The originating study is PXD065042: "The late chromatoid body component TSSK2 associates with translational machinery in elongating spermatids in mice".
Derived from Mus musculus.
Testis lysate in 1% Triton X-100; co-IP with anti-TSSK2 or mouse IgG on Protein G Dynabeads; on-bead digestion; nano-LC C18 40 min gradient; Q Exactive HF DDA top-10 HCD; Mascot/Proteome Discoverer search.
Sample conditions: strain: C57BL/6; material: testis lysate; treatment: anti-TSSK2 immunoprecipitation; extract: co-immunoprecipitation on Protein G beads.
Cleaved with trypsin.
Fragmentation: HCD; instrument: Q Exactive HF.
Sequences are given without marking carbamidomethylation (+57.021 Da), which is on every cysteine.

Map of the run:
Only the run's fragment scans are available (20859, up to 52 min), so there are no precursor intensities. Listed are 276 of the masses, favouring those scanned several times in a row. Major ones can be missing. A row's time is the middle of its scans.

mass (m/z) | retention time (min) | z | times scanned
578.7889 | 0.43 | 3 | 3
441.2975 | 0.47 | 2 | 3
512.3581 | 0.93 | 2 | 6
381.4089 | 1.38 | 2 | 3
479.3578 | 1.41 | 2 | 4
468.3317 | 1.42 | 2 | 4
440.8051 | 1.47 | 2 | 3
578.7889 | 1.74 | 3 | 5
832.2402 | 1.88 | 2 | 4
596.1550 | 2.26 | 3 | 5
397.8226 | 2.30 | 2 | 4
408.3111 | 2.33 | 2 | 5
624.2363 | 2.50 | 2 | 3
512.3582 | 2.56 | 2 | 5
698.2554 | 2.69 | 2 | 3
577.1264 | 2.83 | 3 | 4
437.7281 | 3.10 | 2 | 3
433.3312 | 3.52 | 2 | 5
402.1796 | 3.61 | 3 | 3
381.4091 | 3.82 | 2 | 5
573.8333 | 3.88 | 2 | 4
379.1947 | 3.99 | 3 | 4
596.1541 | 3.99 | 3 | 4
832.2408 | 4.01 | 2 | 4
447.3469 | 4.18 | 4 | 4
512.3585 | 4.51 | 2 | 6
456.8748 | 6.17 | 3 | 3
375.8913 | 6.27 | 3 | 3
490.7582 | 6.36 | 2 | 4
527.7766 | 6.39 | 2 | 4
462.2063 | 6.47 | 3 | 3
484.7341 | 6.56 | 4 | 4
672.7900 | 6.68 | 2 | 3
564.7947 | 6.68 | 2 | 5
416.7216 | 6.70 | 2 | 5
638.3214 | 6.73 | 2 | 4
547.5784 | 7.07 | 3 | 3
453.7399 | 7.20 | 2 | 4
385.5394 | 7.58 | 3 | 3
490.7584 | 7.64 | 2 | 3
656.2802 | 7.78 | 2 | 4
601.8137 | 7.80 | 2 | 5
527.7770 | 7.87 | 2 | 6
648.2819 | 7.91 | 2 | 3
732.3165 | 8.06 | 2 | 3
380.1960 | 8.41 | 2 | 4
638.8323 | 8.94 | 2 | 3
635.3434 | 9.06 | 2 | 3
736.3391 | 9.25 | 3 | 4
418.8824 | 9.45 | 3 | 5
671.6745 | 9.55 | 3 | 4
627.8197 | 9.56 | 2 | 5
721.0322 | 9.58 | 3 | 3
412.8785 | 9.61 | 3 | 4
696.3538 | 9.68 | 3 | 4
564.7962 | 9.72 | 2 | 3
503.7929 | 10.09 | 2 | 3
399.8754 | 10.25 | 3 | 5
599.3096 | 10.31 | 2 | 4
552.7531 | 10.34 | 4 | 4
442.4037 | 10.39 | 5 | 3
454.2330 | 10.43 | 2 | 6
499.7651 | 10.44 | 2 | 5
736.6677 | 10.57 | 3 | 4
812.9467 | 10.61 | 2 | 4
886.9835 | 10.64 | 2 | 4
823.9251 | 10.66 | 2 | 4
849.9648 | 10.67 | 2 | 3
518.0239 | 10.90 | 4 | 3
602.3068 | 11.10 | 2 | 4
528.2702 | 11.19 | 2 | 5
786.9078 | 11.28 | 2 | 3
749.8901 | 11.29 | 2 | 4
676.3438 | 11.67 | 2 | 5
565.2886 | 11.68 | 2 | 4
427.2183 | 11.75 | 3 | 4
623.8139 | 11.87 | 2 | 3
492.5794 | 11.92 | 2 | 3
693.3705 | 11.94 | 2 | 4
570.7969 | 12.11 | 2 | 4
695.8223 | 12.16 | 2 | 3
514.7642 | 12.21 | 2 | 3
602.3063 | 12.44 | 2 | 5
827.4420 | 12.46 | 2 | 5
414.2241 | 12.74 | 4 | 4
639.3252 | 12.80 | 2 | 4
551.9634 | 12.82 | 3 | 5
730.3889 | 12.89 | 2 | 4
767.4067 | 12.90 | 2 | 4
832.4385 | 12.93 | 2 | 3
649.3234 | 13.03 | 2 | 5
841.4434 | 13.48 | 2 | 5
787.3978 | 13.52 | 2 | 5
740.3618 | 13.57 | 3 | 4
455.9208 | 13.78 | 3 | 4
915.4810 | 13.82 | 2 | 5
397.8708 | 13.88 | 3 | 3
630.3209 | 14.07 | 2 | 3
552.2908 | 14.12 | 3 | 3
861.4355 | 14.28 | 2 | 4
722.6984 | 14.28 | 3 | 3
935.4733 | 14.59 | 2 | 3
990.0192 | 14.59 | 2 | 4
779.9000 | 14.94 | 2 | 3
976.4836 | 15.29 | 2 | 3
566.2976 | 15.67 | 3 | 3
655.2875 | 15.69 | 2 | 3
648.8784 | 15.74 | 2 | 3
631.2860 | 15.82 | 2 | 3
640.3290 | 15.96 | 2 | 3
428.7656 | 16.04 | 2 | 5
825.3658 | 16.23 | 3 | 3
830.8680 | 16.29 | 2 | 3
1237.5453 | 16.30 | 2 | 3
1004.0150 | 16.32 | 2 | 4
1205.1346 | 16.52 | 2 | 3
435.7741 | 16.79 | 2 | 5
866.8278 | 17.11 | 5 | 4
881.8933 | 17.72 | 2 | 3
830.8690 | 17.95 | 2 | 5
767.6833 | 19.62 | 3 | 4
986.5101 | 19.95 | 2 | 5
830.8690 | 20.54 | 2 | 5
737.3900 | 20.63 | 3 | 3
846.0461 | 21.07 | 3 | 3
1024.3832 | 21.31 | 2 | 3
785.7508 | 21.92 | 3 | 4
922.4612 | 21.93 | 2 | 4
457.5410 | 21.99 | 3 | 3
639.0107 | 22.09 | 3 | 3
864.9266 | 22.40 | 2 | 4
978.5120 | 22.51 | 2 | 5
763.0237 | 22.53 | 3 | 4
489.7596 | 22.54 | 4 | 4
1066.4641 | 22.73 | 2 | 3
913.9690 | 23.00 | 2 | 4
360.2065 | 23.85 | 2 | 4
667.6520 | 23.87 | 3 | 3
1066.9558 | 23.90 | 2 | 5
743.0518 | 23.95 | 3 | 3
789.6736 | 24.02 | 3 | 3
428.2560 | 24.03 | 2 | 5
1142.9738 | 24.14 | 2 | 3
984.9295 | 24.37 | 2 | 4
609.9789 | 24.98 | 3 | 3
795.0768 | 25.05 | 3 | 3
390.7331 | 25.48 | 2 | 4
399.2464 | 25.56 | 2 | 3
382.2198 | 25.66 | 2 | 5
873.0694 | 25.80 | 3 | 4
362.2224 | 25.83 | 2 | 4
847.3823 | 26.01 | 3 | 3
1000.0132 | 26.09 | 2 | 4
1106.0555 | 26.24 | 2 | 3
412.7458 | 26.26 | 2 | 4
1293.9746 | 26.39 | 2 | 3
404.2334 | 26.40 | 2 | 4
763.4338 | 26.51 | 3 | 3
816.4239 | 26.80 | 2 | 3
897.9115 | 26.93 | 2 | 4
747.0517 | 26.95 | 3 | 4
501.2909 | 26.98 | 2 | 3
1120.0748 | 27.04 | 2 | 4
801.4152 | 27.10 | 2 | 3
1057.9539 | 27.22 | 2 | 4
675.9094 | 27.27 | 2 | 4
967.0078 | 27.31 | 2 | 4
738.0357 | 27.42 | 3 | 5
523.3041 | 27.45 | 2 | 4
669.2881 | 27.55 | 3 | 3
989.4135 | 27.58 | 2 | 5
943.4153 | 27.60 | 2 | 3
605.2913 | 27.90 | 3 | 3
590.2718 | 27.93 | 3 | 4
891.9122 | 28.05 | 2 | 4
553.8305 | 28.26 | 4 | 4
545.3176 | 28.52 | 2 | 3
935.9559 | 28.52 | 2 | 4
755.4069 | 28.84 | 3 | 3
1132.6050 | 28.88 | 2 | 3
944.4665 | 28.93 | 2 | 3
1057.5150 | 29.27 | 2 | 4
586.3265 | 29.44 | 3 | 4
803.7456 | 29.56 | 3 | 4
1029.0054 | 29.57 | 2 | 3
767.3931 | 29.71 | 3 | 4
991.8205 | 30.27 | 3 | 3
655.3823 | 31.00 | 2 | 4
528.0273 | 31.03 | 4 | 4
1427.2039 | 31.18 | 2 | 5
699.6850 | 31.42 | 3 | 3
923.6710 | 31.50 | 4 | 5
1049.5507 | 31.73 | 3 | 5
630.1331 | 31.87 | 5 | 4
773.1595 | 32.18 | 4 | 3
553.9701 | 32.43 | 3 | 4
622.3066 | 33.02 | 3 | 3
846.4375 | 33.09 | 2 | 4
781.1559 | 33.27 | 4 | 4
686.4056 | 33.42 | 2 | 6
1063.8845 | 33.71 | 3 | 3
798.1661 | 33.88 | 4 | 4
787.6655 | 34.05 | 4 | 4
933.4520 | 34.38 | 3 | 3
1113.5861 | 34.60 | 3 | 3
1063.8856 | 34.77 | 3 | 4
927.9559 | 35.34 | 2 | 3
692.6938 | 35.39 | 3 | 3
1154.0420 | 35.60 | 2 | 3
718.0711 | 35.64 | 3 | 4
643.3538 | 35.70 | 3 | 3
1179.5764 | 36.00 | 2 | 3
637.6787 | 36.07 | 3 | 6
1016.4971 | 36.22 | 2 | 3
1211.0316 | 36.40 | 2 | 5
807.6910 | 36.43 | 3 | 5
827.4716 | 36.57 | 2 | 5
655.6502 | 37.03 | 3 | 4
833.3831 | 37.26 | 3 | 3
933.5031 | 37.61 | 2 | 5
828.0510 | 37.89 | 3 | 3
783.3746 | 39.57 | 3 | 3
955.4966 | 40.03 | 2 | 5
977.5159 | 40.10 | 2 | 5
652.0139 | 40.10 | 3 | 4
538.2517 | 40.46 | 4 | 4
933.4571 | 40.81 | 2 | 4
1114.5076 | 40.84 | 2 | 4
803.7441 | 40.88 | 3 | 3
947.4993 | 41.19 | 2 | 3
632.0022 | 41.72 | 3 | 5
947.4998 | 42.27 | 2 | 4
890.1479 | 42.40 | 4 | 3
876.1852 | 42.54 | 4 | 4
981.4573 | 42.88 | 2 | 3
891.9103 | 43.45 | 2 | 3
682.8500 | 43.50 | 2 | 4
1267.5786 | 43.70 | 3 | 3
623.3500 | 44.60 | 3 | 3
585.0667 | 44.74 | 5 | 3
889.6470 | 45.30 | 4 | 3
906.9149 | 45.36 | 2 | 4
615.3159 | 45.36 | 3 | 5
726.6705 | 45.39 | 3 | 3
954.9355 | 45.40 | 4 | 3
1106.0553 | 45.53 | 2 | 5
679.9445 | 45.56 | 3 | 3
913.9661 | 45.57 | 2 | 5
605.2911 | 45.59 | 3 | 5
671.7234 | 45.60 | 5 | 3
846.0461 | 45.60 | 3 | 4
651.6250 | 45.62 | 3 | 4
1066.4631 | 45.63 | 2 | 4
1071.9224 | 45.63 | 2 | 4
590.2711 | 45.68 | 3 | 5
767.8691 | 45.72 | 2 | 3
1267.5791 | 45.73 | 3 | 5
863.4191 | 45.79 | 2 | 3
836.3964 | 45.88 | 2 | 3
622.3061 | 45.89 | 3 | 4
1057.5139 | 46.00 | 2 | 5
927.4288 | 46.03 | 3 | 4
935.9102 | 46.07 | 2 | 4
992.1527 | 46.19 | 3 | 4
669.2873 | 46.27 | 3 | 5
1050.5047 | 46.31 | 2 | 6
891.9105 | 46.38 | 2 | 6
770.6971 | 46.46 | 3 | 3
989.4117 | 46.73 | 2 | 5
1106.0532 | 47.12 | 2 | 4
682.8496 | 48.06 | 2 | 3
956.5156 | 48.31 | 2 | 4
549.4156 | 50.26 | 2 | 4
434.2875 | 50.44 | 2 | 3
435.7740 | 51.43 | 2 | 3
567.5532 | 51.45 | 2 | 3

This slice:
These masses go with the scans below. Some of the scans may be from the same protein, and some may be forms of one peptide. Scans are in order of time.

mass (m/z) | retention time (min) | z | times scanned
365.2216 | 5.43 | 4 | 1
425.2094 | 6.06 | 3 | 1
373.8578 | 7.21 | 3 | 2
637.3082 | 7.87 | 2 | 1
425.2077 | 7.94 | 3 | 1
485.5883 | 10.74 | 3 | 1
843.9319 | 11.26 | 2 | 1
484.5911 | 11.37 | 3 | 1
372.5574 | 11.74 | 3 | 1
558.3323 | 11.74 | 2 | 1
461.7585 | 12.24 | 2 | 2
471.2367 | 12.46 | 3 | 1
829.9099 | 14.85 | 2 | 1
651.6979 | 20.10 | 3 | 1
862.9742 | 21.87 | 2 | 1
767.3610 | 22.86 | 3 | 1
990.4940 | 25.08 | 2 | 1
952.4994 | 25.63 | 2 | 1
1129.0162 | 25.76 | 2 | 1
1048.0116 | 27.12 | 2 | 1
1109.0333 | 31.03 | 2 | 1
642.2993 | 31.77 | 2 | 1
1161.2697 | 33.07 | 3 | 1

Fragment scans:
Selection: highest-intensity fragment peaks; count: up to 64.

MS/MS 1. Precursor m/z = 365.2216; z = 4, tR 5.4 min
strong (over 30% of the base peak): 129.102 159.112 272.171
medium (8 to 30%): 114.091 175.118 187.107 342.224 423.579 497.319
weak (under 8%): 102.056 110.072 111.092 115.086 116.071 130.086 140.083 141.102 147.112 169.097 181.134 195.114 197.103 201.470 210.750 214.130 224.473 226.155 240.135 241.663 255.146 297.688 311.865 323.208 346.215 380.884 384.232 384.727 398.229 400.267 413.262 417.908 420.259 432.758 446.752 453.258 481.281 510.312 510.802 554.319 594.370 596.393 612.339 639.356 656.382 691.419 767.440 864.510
Match: GRKPAEKPPPKPR (0.99)
Protein: Hepatoma-derived growth factor-related protein 2 (Hdgfl2, Q3UMU9)
Marked peaks:
- y1, 175.118
- y2, 272.171
- y3, 400.267
- y4, 497.319
- y5, 594.370
- y5++, 297.688
- y6, 691.419
- y6++, 346.215
- b2, 214.130
- b3, 342.224
- b5, 510.312
- b6, 639.356
- b7, 767.440
- b7++, 384.232
- b8, 864.510
- b8++, 432.758
- b9++, 481.281
- y2-NH3, 255.146
- b2-NH3, 197.103
- internal KPP, 323.208
- internal KPPP, 420.259
- immonium E, 102.056

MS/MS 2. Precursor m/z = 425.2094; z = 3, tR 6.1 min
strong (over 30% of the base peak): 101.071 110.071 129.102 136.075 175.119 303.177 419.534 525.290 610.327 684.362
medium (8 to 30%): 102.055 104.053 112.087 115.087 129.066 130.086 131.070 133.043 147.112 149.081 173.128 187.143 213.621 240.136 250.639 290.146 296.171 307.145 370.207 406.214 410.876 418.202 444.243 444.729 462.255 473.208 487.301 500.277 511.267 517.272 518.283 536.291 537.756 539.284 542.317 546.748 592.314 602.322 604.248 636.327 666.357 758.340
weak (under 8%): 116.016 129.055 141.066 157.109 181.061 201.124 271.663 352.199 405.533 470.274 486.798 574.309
Match: (carb)-RGESMQPNRR (0.70)
Protein: Eukaryotic translation initiation factor 3 subunit G (Eif3g, Q9Z1D1), if the peptide is right
Marked peaks:
- y1, 175.119
- y4, 542.317
- y4++, 271.663
- y7++, 444.729
- y9++, 537.756
- b4, 473.208
- b5, 604.248
- y1-H2O, 157.109
- y4-NH3, 525.290
- parent-NH3+++, 419.534
- immonium Q, 101.071
- immonium E, 102.055
- immonium M, 104.053
- immonium R-NH3, 112.087

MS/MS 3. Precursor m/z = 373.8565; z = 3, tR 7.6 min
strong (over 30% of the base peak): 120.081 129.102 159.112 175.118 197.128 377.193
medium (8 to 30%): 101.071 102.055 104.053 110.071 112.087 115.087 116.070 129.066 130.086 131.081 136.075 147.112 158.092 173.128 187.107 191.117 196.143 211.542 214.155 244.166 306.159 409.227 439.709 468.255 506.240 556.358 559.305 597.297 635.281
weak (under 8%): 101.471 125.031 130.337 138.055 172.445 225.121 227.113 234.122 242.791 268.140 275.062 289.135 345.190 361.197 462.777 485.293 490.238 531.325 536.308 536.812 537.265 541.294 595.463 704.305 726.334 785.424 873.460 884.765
Match: QISREEAMR (0.99)
Protein: Tudor-interacting repair regulator protein (Nudt16l1, Q8VHN8)
Marked peaks:
- y1, 175.118
- y2, 306.159
- y3, 377.193
- y4, 506.240
- y5, 635.281
- y7++, 439.709
- y1-NH3, 158.092
- y2-NH3, 289.135
- b2-NH3, 225.121
- b4-NH3, 468.255
- b5-NH3, 597.297
- b6-NH3, 726.334
- a1, 101.071
- a2, 214.155
- immonium E, 102.055
- immonium M, 104.053
- immonium R-NH3, 112.087

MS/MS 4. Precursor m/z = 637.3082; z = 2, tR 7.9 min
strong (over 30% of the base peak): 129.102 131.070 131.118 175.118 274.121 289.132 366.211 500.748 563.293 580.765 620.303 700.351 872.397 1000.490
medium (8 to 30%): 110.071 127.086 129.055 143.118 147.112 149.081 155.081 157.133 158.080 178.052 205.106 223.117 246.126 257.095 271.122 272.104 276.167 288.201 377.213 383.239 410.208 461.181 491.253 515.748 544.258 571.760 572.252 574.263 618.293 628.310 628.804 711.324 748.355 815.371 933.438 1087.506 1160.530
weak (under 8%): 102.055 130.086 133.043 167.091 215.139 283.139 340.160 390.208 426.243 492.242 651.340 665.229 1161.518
Match: ICKGDHWTTR (0.99)
Protein: Eukaryotic translation initiation factor 3 subunit G (Eif3g, Q9Z1D1)
Marked peaks:
- y1, 175.118
- y2, 276.167
- y3, 377.213
- y4, 563.293
- y5, 700.351
- y6, 815.371
- y7, 872.397
- y8, 1000.490
- y8++, 500.748
- y9, 1160.530
- y9++, 580.765
- b2, 274.121
- b5, 574.263
- b6, 711.324
- y8-NH3++, 492.242
- y9-H2O++, 571.760
- y9-NH3++, 572.252
- a2, 246.126
- internal CK, 289.132
- internal CKGD, 461.181
- immonium H, 110.071
- immonium C(cam), 133.043

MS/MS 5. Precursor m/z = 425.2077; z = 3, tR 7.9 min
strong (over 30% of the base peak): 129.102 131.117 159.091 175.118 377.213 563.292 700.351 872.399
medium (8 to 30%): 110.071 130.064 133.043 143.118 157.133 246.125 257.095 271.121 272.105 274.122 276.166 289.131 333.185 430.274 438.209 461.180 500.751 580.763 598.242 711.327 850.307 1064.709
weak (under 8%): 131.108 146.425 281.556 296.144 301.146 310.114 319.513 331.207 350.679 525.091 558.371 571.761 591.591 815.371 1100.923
Same neutral mass as scan 4, at another charge and at about the same time. Shared peaks include that scan's y2, y3, y4, y5, y6, y7, y8++ and y9++.
Match: ICKGDHWTTR (0.99)
Protein: Eukaryotic translation initiation factor 3 subunit G (Eif3g, Q9Z1D1)
Marked peaks:
- y1, 175.118
- y2, 276.166
- y3, 377.213
- y4, 563.292
- y5, 700.351
- y5++, 350.679
- y6, 815.371
- y7, 872.399
- y8++, 500.751
- y9++, 580.763
- b2, 274.122
- b6, 711.327
- y9-H2O++, 571.761
- a2, 246.125
- internal CK, 289.131
- internal GDH, 310.114
- internal KGDH, 438.209
- internal CKGD, 461.180
- immonium H, 110.071
- immonium C(cam), 133.043
- immonium W, 159.091

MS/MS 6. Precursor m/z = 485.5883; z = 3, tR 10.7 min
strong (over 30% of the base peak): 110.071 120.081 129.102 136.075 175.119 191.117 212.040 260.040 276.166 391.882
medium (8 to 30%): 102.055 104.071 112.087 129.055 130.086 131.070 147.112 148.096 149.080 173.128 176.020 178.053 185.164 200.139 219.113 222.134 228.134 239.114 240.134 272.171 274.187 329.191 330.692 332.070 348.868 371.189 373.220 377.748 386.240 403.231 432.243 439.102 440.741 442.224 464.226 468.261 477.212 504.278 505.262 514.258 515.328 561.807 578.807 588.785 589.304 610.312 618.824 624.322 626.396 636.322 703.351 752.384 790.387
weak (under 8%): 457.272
Match: AFNLEKQNHTPR (0.99)
Protein: Non-POU domain-containing octamer-binding protein (Nono, Q99K48)
Marked peaks:
- y1, 175.119
- y2, 272.171
- y3, 373.220
- y5, 624.322
- y6, 752.384
- y7++, 440.741
- y8++, 505.262
- y9++, 561.807
- y10++, 618.824
- b2, 219.113
- y10-NH3++, 610.312
- a2, 191.117
- immonium E, 102.055
- immonium H, 110.071
- immonium R-NH3, 112.087
- immonium F, 120.081

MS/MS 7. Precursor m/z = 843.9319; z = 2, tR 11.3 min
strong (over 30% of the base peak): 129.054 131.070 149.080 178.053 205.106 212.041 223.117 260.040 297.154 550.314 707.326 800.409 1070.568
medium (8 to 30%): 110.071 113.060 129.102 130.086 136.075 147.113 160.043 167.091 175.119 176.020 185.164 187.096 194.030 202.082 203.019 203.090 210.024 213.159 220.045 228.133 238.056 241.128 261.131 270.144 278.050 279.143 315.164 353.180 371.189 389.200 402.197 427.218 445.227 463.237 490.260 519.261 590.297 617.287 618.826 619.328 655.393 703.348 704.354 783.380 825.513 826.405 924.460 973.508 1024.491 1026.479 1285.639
Match: SSLNSQPPTEEKEIK (0.90)
Protein: E3 ubiquitin-protein ligase MYCBP2 (Mycbp2, Q7TPH6)
Marked peaks:
- y1, 147.113
- y8, 973.508
- y9, 1070.568
- y11, 1285.639
- y14++, 800.409
- b4, 402.197
- b6, 617.287
- y1-H2O, 129.102
- y1-NH3, 130.086
- b3-H2O, 270.144

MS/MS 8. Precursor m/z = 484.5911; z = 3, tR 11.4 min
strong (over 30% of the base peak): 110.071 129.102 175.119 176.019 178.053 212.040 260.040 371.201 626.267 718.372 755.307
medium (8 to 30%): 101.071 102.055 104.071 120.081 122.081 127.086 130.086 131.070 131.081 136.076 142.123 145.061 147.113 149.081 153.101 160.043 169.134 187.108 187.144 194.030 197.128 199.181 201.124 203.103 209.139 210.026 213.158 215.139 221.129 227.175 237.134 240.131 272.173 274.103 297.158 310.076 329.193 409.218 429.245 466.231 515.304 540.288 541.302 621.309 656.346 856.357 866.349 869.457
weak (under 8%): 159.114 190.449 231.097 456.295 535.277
Match: unidentified

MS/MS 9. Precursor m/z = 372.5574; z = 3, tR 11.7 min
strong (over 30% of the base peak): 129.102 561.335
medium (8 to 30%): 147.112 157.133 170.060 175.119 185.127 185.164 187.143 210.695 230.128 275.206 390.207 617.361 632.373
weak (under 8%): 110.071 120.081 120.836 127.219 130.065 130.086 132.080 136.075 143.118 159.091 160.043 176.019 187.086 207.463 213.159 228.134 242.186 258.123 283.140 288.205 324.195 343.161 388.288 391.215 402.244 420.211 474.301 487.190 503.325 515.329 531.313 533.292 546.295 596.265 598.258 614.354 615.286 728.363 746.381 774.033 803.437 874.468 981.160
Match: LKAWNDIKK (0.99)
Protein: Large ribosomal subunit protein uL4 (Rpl4, Q9D8E6)
Marked peaks:
- y1, 147.112
- y2, 275.206
- y3, 388.288
- y4, 503.325
- y5, 617.361
- y6, 803.437
- y7, 874.468
- b2, 242.186
- b6, 728.363
- y1-H2O, 129.102
- y1-NH3, 130.086
- immonium W, 159.091

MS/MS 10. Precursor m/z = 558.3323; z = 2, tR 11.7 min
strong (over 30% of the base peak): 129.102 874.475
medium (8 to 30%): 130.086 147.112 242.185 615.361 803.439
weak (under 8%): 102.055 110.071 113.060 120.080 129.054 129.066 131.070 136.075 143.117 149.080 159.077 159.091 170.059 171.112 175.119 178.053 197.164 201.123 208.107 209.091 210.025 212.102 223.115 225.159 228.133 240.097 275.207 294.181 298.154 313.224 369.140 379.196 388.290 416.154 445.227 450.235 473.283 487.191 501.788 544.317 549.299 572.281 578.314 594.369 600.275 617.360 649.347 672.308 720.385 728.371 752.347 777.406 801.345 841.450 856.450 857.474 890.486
Same neutral mass as scan 9, in a different charge state and at about the same time. Recurring here: that scan's b2, b6, y1, y2, y3, y5, y6 and y7.
Match: LKAWNDIKK (0.99)
Protein: Large ribosomal subunit protein uL4 (Rpl4, Q9D8E6)
Marked peaks:
- y1, 147.112
- y2, 275.207
- y3, 388.290
- y5, 617.360
- y6, 803.439
- y7, 874.475
- y8++, 501.788
- b2, 242.185
- b3, 313.224
- b6, 728.371
- b7, 841.450
- y1-H2O, 129.102
- y1-NH3, 130.086
- b2-NH3, 225.159
- internal WND, 416.154
- internal AWND, 487.191
- immonium W, 159.091
Likely interfering peptide: QPLGAASGSSLK (2+), giving y6 578.314, y7 649.347, y8 720.385, y9 777.406, y10 890.486

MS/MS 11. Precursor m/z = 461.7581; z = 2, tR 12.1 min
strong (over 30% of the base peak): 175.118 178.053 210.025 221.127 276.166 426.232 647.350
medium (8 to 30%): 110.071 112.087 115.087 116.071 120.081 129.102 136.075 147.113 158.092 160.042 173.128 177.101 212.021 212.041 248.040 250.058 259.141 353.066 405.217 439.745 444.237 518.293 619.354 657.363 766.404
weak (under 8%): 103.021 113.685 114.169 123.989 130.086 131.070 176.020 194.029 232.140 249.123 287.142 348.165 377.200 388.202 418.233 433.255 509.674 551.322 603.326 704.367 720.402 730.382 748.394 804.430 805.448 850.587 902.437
Match: TFRIETR (0.85)
Protein: Eukaryotic translation initiation factor 3 subunit G (Eif3g, Q9Z1D1) (or a close relative)
Marked peaks:
- y1, 175.118
- y2, 276.166
- y4, 518.293
- b2, 249.123
- b3, 405.217
- b5, 647.350
- b6, 748.394
- y1-NH3, 158.092
- y2-NH3, 259.141
- y5-NH3, 657.363
- y6-NH3, 804.430
- b3-NH3, 388.202
- b6-H2O, 730.382
- a2, 221.127
- a5, 619.354
- a6, 720.402
- immonium R-NH3, 112.087
- immonium F, 120.081

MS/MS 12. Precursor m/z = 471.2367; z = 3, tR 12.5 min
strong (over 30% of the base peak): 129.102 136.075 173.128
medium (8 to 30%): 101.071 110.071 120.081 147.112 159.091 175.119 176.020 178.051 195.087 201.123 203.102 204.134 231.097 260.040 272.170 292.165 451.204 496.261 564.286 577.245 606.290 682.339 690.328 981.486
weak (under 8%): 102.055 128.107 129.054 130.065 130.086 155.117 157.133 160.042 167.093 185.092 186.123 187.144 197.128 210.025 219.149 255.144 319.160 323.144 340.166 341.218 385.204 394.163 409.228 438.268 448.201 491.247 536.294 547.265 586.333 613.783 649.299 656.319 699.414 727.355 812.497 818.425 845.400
Match: TVTEYKIEEDGK (0.99)
Protein: Eukaryotic translation initiation factor 3 subunit G (Eif3g, Q9Z1D1)
Marked peaks:
- y1, 147.112
- y2, 204.134
- y3, 319.160
- y4, 448.201
- y5, 577.245
- y6, 690.328
- y7, 818.425
- y8, 981.486
- y8++, 491.247
- y10++, 606.290
- b2, 201.123
- y1-H2O, 129.102
- y1-NH3, 130.086
- y2-H2O, 186.123
- b7-H2O++, 409.228
- a2, 173.128
- internal TE-CO, 203.102
- internal TE, 231.097
- internal YK, 292.165
- internal TEY, 394.163
- immonium E, 102.055
- immonium Y, 136.075

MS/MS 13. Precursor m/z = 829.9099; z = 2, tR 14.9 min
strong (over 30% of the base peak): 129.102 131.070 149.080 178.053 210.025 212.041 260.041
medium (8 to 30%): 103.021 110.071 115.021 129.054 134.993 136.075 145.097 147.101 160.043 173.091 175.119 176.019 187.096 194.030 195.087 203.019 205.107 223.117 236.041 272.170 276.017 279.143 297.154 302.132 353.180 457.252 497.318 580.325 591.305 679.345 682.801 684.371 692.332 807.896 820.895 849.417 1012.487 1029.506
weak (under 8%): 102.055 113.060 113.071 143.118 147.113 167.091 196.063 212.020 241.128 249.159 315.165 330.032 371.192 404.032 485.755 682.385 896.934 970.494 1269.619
Match: TAEASGLYTYSSRPR (0.90)
Protein: Radial spoke head protein 3 homolog A (Rsph3a, Q3UFY4) (or a close relative)
Marked peaks:
- y1, 175.119
- y2, 272.170
- y8, 1029.506
- y12++, 679.345
- b2, 173.091
- b3, 302.132
- y7-NH3, 849.417
- y8-NH3, 1012.487
- y10-H2O++, 591.305
- y11-NH3, 1269.619
- a2, 145.097
- parent-H2O++, 820.895
- immonium E, 102.055
- immonium Y, 136.075

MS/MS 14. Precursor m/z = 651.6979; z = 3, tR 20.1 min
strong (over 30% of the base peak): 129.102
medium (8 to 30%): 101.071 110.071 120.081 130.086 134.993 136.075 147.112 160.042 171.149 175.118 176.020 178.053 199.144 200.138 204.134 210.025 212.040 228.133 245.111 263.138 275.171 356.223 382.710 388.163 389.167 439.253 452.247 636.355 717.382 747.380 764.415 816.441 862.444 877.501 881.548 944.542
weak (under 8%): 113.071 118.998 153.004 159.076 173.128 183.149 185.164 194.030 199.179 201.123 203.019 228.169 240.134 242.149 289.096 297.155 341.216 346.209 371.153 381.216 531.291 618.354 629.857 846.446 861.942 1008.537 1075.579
Match: ARAHSIQIMKVEEIAAGK at M+1 (0.99)
Protein: Large ribosomal subunit protein eL20 (Rpl18a, P62717)
Marked peaks:
- y1, 147.112
- y2, 204.134
- y3, 275.171
- y4, 346.209
- y7, 717.382
- y8, 816.441
- y9, 944.542
- y10, 1075.579
- b6, 636.355
- b7, 764.415
- b7++, 382.710
- b8, 877.501
- b8++, 439.253
- b9, 1008.537
- b11++, 618.354
- y1-H2O, 129.102
- y1-NH3, 130.086
- immonium Q, 101.071
- immonium H, 110.071

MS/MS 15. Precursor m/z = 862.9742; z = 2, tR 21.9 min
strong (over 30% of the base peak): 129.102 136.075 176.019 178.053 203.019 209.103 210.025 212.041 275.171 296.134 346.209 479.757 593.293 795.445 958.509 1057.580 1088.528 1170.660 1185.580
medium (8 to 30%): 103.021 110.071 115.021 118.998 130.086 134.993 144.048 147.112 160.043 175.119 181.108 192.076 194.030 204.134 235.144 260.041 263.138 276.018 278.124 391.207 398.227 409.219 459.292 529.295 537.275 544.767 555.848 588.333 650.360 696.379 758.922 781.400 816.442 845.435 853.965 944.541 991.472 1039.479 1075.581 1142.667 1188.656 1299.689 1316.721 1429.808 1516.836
Match: AHSIQIMKVEEIAAGK (0.99)
Protein: Large ribosomal subunit protein eL20 (Rpl18a, P62717)
Marked peaks:
- y1, 147.112
- y2, 204.134
- y3, 275.171
- y4, 346.209
- y5, 459.292
- y6, 588.333
- y8, 816.442
- y9, 944.541
- y10, 1075.581
- y11, 1188.656
- y12, 1316.721
- y13, 1429.808
- y14, 1516.836
- y14++, 758.922
- b2, 209.103
- b3, 296.134
- b4, 409.219
- b5, 537.275
- b6, 650.360
- b7, 781.400
- y1-H2O, 129.102
- y1-NH3, 130.086
- y11-H2O, 1170.660
- y12-NH3, 1299.689
- b3-H2O, 278.124
- b4-H2O, 391.207
- a2, 181.108
- parent-H2O++, 853.965
- immonium H, 110.071

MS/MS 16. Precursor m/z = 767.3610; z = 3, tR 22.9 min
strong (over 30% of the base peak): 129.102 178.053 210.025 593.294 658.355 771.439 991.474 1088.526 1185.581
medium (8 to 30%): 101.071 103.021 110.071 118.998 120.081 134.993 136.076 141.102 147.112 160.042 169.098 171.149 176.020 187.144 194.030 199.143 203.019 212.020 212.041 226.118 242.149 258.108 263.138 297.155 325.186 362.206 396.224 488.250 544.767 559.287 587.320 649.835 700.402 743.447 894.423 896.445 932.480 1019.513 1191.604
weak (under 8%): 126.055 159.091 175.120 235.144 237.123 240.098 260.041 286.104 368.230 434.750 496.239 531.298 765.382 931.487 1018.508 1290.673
Match: unidentified

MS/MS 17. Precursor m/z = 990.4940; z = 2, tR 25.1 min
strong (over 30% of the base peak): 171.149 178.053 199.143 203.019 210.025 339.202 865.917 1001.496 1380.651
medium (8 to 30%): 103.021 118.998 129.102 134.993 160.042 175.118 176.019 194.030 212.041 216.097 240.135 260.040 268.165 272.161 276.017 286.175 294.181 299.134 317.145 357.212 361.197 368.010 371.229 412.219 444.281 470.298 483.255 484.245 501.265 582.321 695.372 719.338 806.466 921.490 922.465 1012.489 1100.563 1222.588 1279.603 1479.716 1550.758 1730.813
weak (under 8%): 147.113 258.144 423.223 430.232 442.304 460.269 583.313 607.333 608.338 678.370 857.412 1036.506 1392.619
Match: TNTLAVTGGEDDKAFVWR (0.99)
Protein: Angio-associated migratory cell protein (Aamp, J3QN89)
Marked peaks:
- y1, 175.118
- y2, 361.197
- y3, 460.269
- y4, 607.333
- y5, 678.370
- y6, 806.466
- y7, 921.490
- y10, 1222.588
- y11, 1279.603
- y12, 1380.651
- y13, 1479.716
- y14, 1550.758
- b2, 216.097
- b3, 317.145
- b4, 430.232
- b5, 501.265
- b3-H2O, 299.134
- b4-H2O, 412.219
- b5-H2O, 483.255
- b6-H2O, 582.321
- b6-NH3, 583.313
- internal VTG-H2O, 240.135
- internal VTG, 258.144
- internal TLA-H2O, 268.165
- internal AVT, 272.161
- internal TLA, 286.175

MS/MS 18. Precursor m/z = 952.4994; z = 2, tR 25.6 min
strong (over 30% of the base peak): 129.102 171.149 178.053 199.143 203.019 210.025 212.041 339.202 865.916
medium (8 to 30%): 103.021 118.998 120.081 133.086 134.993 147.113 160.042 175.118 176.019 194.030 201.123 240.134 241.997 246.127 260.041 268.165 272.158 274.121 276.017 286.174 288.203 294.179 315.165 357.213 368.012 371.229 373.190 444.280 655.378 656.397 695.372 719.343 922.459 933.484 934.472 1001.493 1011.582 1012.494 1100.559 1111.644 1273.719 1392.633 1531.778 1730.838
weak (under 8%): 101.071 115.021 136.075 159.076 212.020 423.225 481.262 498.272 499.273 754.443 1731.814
Match: CLVEEYVEKVPNPSLK (0.90)
Protein: Mapk-regulated corepressor-interacting protein 1 (Mcrip1, Q3UGS4)
Marked peaks:
- y1, 147.113
- y4, 444.280
- y6, 655.378
- y7, 754.443
- y9, 1011.582
- y11, 1273.719
- b2, 274.121
- b3, 373.190
- y1-H2O, 129.102
- a2, 246.127
- immonium Y, 136.075

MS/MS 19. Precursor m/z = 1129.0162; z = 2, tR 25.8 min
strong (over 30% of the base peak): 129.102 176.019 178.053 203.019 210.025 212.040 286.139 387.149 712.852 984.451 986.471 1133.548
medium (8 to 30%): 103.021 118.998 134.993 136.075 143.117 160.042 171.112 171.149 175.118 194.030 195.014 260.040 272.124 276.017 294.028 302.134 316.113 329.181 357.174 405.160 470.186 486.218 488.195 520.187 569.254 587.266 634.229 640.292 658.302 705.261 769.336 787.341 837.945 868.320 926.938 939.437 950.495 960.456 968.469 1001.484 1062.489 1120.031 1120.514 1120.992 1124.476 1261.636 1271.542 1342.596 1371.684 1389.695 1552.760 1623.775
Match: no reliable match

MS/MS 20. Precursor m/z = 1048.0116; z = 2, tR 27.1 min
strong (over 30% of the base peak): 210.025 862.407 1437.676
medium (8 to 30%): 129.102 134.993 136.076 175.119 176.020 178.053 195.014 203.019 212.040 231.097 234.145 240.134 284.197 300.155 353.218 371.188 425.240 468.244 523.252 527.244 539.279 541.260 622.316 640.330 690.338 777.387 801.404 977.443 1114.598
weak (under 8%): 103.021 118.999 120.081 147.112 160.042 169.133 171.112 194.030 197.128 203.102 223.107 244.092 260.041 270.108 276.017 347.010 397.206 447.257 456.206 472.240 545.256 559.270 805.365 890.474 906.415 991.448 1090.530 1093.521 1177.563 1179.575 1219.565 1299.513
Match: ALDATSVPYSIATDNLQCR (0.99)
Protein: Tektin-4 (Tekt4, Q149S1)
Marked peaks:
- y1, 175.119
- y5, 690.338
- y6, 805.365
- y7, 906.415
- y8, 977.443
- y9, 1090.530
- y10, 1177.563
- y12, 1437.676
- b3, 300.155
- b4, 371.188
- b5, 472.240
- b6, 559.270
- b6-H2O, 541.260
- b7-H2O, 640.330
- immonium Y, 136.076

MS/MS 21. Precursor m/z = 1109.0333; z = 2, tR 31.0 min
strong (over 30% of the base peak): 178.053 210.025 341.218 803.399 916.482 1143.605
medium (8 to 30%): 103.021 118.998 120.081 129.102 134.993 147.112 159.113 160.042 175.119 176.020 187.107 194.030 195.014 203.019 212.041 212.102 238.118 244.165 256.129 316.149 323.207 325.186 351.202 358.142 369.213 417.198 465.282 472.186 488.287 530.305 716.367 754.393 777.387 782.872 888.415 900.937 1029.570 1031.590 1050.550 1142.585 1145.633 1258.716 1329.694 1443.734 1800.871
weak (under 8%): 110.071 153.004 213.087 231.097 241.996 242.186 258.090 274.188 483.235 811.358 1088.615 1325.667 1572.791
Match: SVETPMENWNLLSGEQQVR (0.99)
Protein: EG546282 protein (Gm5935, Q497S0)
Marked peaks:
- y1, 175.119
- y2, 274.188
- y4, 530.305
- y6, 716.367
- y7, 803.399
- y8, 916.482
- y9, 1029.570
- y10, 1143.605
- y11, 1329.694
- y12, 1443.734
- y13, 1572.791
- y15, 1800.871
- y15++, 900.937
- b2, 187.107
- b3, 316.149
- b4, 417.198
- a2, 159.113
- internal NLL, 341.218
- internal PME, 358.142
- internal PMEN, 472.186

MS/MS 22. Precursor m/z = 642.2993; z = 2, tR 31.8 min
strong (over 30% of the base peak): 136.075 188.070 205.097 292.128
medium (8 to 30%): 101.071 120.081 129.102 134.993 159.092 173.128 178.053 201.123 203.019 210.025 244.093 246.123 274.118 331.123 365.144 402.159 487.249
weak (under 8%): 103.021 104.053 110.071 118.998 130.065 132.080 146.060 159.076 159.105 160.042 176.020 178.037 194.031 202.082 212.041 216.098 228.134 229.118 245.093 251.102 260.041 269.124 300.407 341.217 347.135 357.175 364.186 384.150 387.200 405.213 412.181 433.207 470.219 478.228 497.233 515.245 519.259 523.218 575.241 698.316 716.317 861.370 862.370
Match: TVEMSPAYTER (0.90)
Protein: Nucleobindin-1 (Nucb1, Q3TCI1)
Marked peaks:
- y3, 405.213
- b2, 201.123
- b7, 716.317
- y3-H2O, 387.200
- b7-H2O, 698.316
- b8-H2O, 861.370
- a2, 173.128
- immonium M, 104.053
- immonium Y, 136.075

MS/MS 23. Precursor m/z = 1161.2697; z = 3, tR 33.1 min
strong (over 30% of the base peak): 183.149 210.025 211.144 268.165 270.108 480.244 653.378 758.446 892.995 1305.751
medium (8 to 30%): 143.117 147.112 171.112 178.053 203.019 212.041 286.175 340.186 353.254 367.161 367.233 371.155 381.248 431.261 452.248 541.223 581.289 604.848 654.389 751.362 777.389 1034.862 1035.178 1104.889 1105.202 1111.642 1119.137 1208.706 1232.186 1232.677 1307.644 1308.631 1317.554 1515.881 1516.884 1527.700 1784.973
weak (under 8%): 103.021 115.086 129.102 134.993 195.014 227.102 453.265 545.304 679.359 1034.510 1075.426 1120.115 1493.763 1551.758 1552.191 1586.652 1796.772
Match: GIPLPTGDTS(ph)PEPELLPGDPLPPPKEVINGNIK (0.80) / GIPLPTGDT(ph)SPEPELLPGDPLPPPKEVINGNIK (0.05)
Protein: Eukaryotic translation initiation factor 3 subunit G (Eif3g, Q9Z1D1)
Marked peaks (first sequence):
- y1, 147.112
- y4, 431.261
- y5, 545.304
- y10, 1111.642
- y11, 1208.706
- y11++, 604.848
- y12, 1305.751
- y12++, 653.378
- y14, 1515.881
- y14++, 758.446
- y17, 1784.973
- y17++, 892.995
- y21++, 1119.137
- y23++, 1232.186
- b2, 171.112
- b3, 268.165
- b4, 381.248
- y1-H2O, 129.102
- a2, 143.117
- a4, 353.254
- internal IP-CO, 183.149
- internal IP, 211.144
- internal PE, 227.102
- internal PGD, 270.108
- internal PEL, 340.186
- internal PGDP, 367.161
- internal PTGD, 371.155
- internal PPKE, 452.248
- internal PGDPL, 480.244
- internal PLPTGD, 581.289
- y14 isotope, 1516.884

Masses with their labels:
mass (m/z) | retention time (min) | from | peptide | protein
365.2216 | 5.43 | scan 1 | GRKPAEKPPPKPR | Hdgfl2
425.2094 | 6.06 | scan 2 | (carb)-RGESMQPNRR (uncertain) | Eif3g, if the peptide is right
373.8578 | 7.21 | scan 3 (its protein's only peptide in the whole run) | QISREEAMR | Nudt16l1 (rests on one peptide)
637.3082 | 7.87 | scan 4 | ICKGDHWTTR | Eif3g
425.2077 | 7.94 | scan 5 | ICKGDHWTTR | Eif3g
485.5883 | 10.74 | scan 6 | AFNLEKQNHTPR | Nono
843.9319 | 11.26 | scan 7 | SSLNSQPPTEEKEIK | Mycbp2
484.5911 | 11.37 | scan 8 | unassigned | -
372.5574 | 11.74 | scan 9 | LKAWNDIKK | Rpl4
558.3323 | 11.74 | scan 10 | LKAWNDIKK | Rpl4
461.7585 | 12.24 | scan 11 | TFRIETR | Eif3g (or a close relative)
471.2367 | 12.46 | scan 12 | TVTEYKIEEDGK | Eif3g
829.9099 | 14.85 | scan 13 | TAEASGLYTYSSRPR | Rsph3a (or a close relative)
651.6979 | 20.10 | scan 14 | ARAHSIQIMKVEEIAAGK at M+1 | Rpl18a
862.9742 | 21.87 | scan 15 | AHSIQIMKVEEIAAGK | Rpl18a
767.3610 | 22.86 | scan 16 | unassigned | -
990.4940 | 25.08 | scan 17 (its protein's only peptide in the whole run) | TNTLAVTGGEDDKAFVWR | Aamp (rests on one peptide)
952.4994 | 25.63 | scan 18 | CLVEEYVEKVPNPSLK | Mcrip1
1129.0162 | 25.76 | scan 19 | unassigned | -
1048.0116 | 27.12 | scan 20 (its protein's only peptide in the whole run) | ALDATSVPYSIATDNLQCR | Tekt4 (rests on one peptide)
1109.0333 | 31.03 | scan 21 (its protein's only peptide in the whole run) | SVETPMENWNLLSGEQQVR | EG546282 protein (Q497S0) (rests on one peptide)
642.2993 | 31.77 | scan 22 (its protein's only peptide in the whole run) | TVEMSPAYTER | Nucb1 (rests on one peptide)
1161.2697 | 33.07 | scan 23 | GIPLPTGDTS(ph)PEPELLPGDPLPPPKEVINGNIK (site uncertain) | Eif3g

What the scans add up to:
- Scans 4, 5, 11, 12 and 23: 4 peptides of Eukaryotic translation initiation factor 3 subunit G (Eif3g, Q9Z1D1). These scans cover residues 33-77, 84-90 and 159-168 of its 320 residues. 1 of the peptides could also come from a close relative. Scan 2 may belong here too.
- Scans 14 and 15: 2 peptides of Large ribosomal subunit protein eL20 (Rpl18a, P62717). These scans cover residues 119-136 of its 176 residues.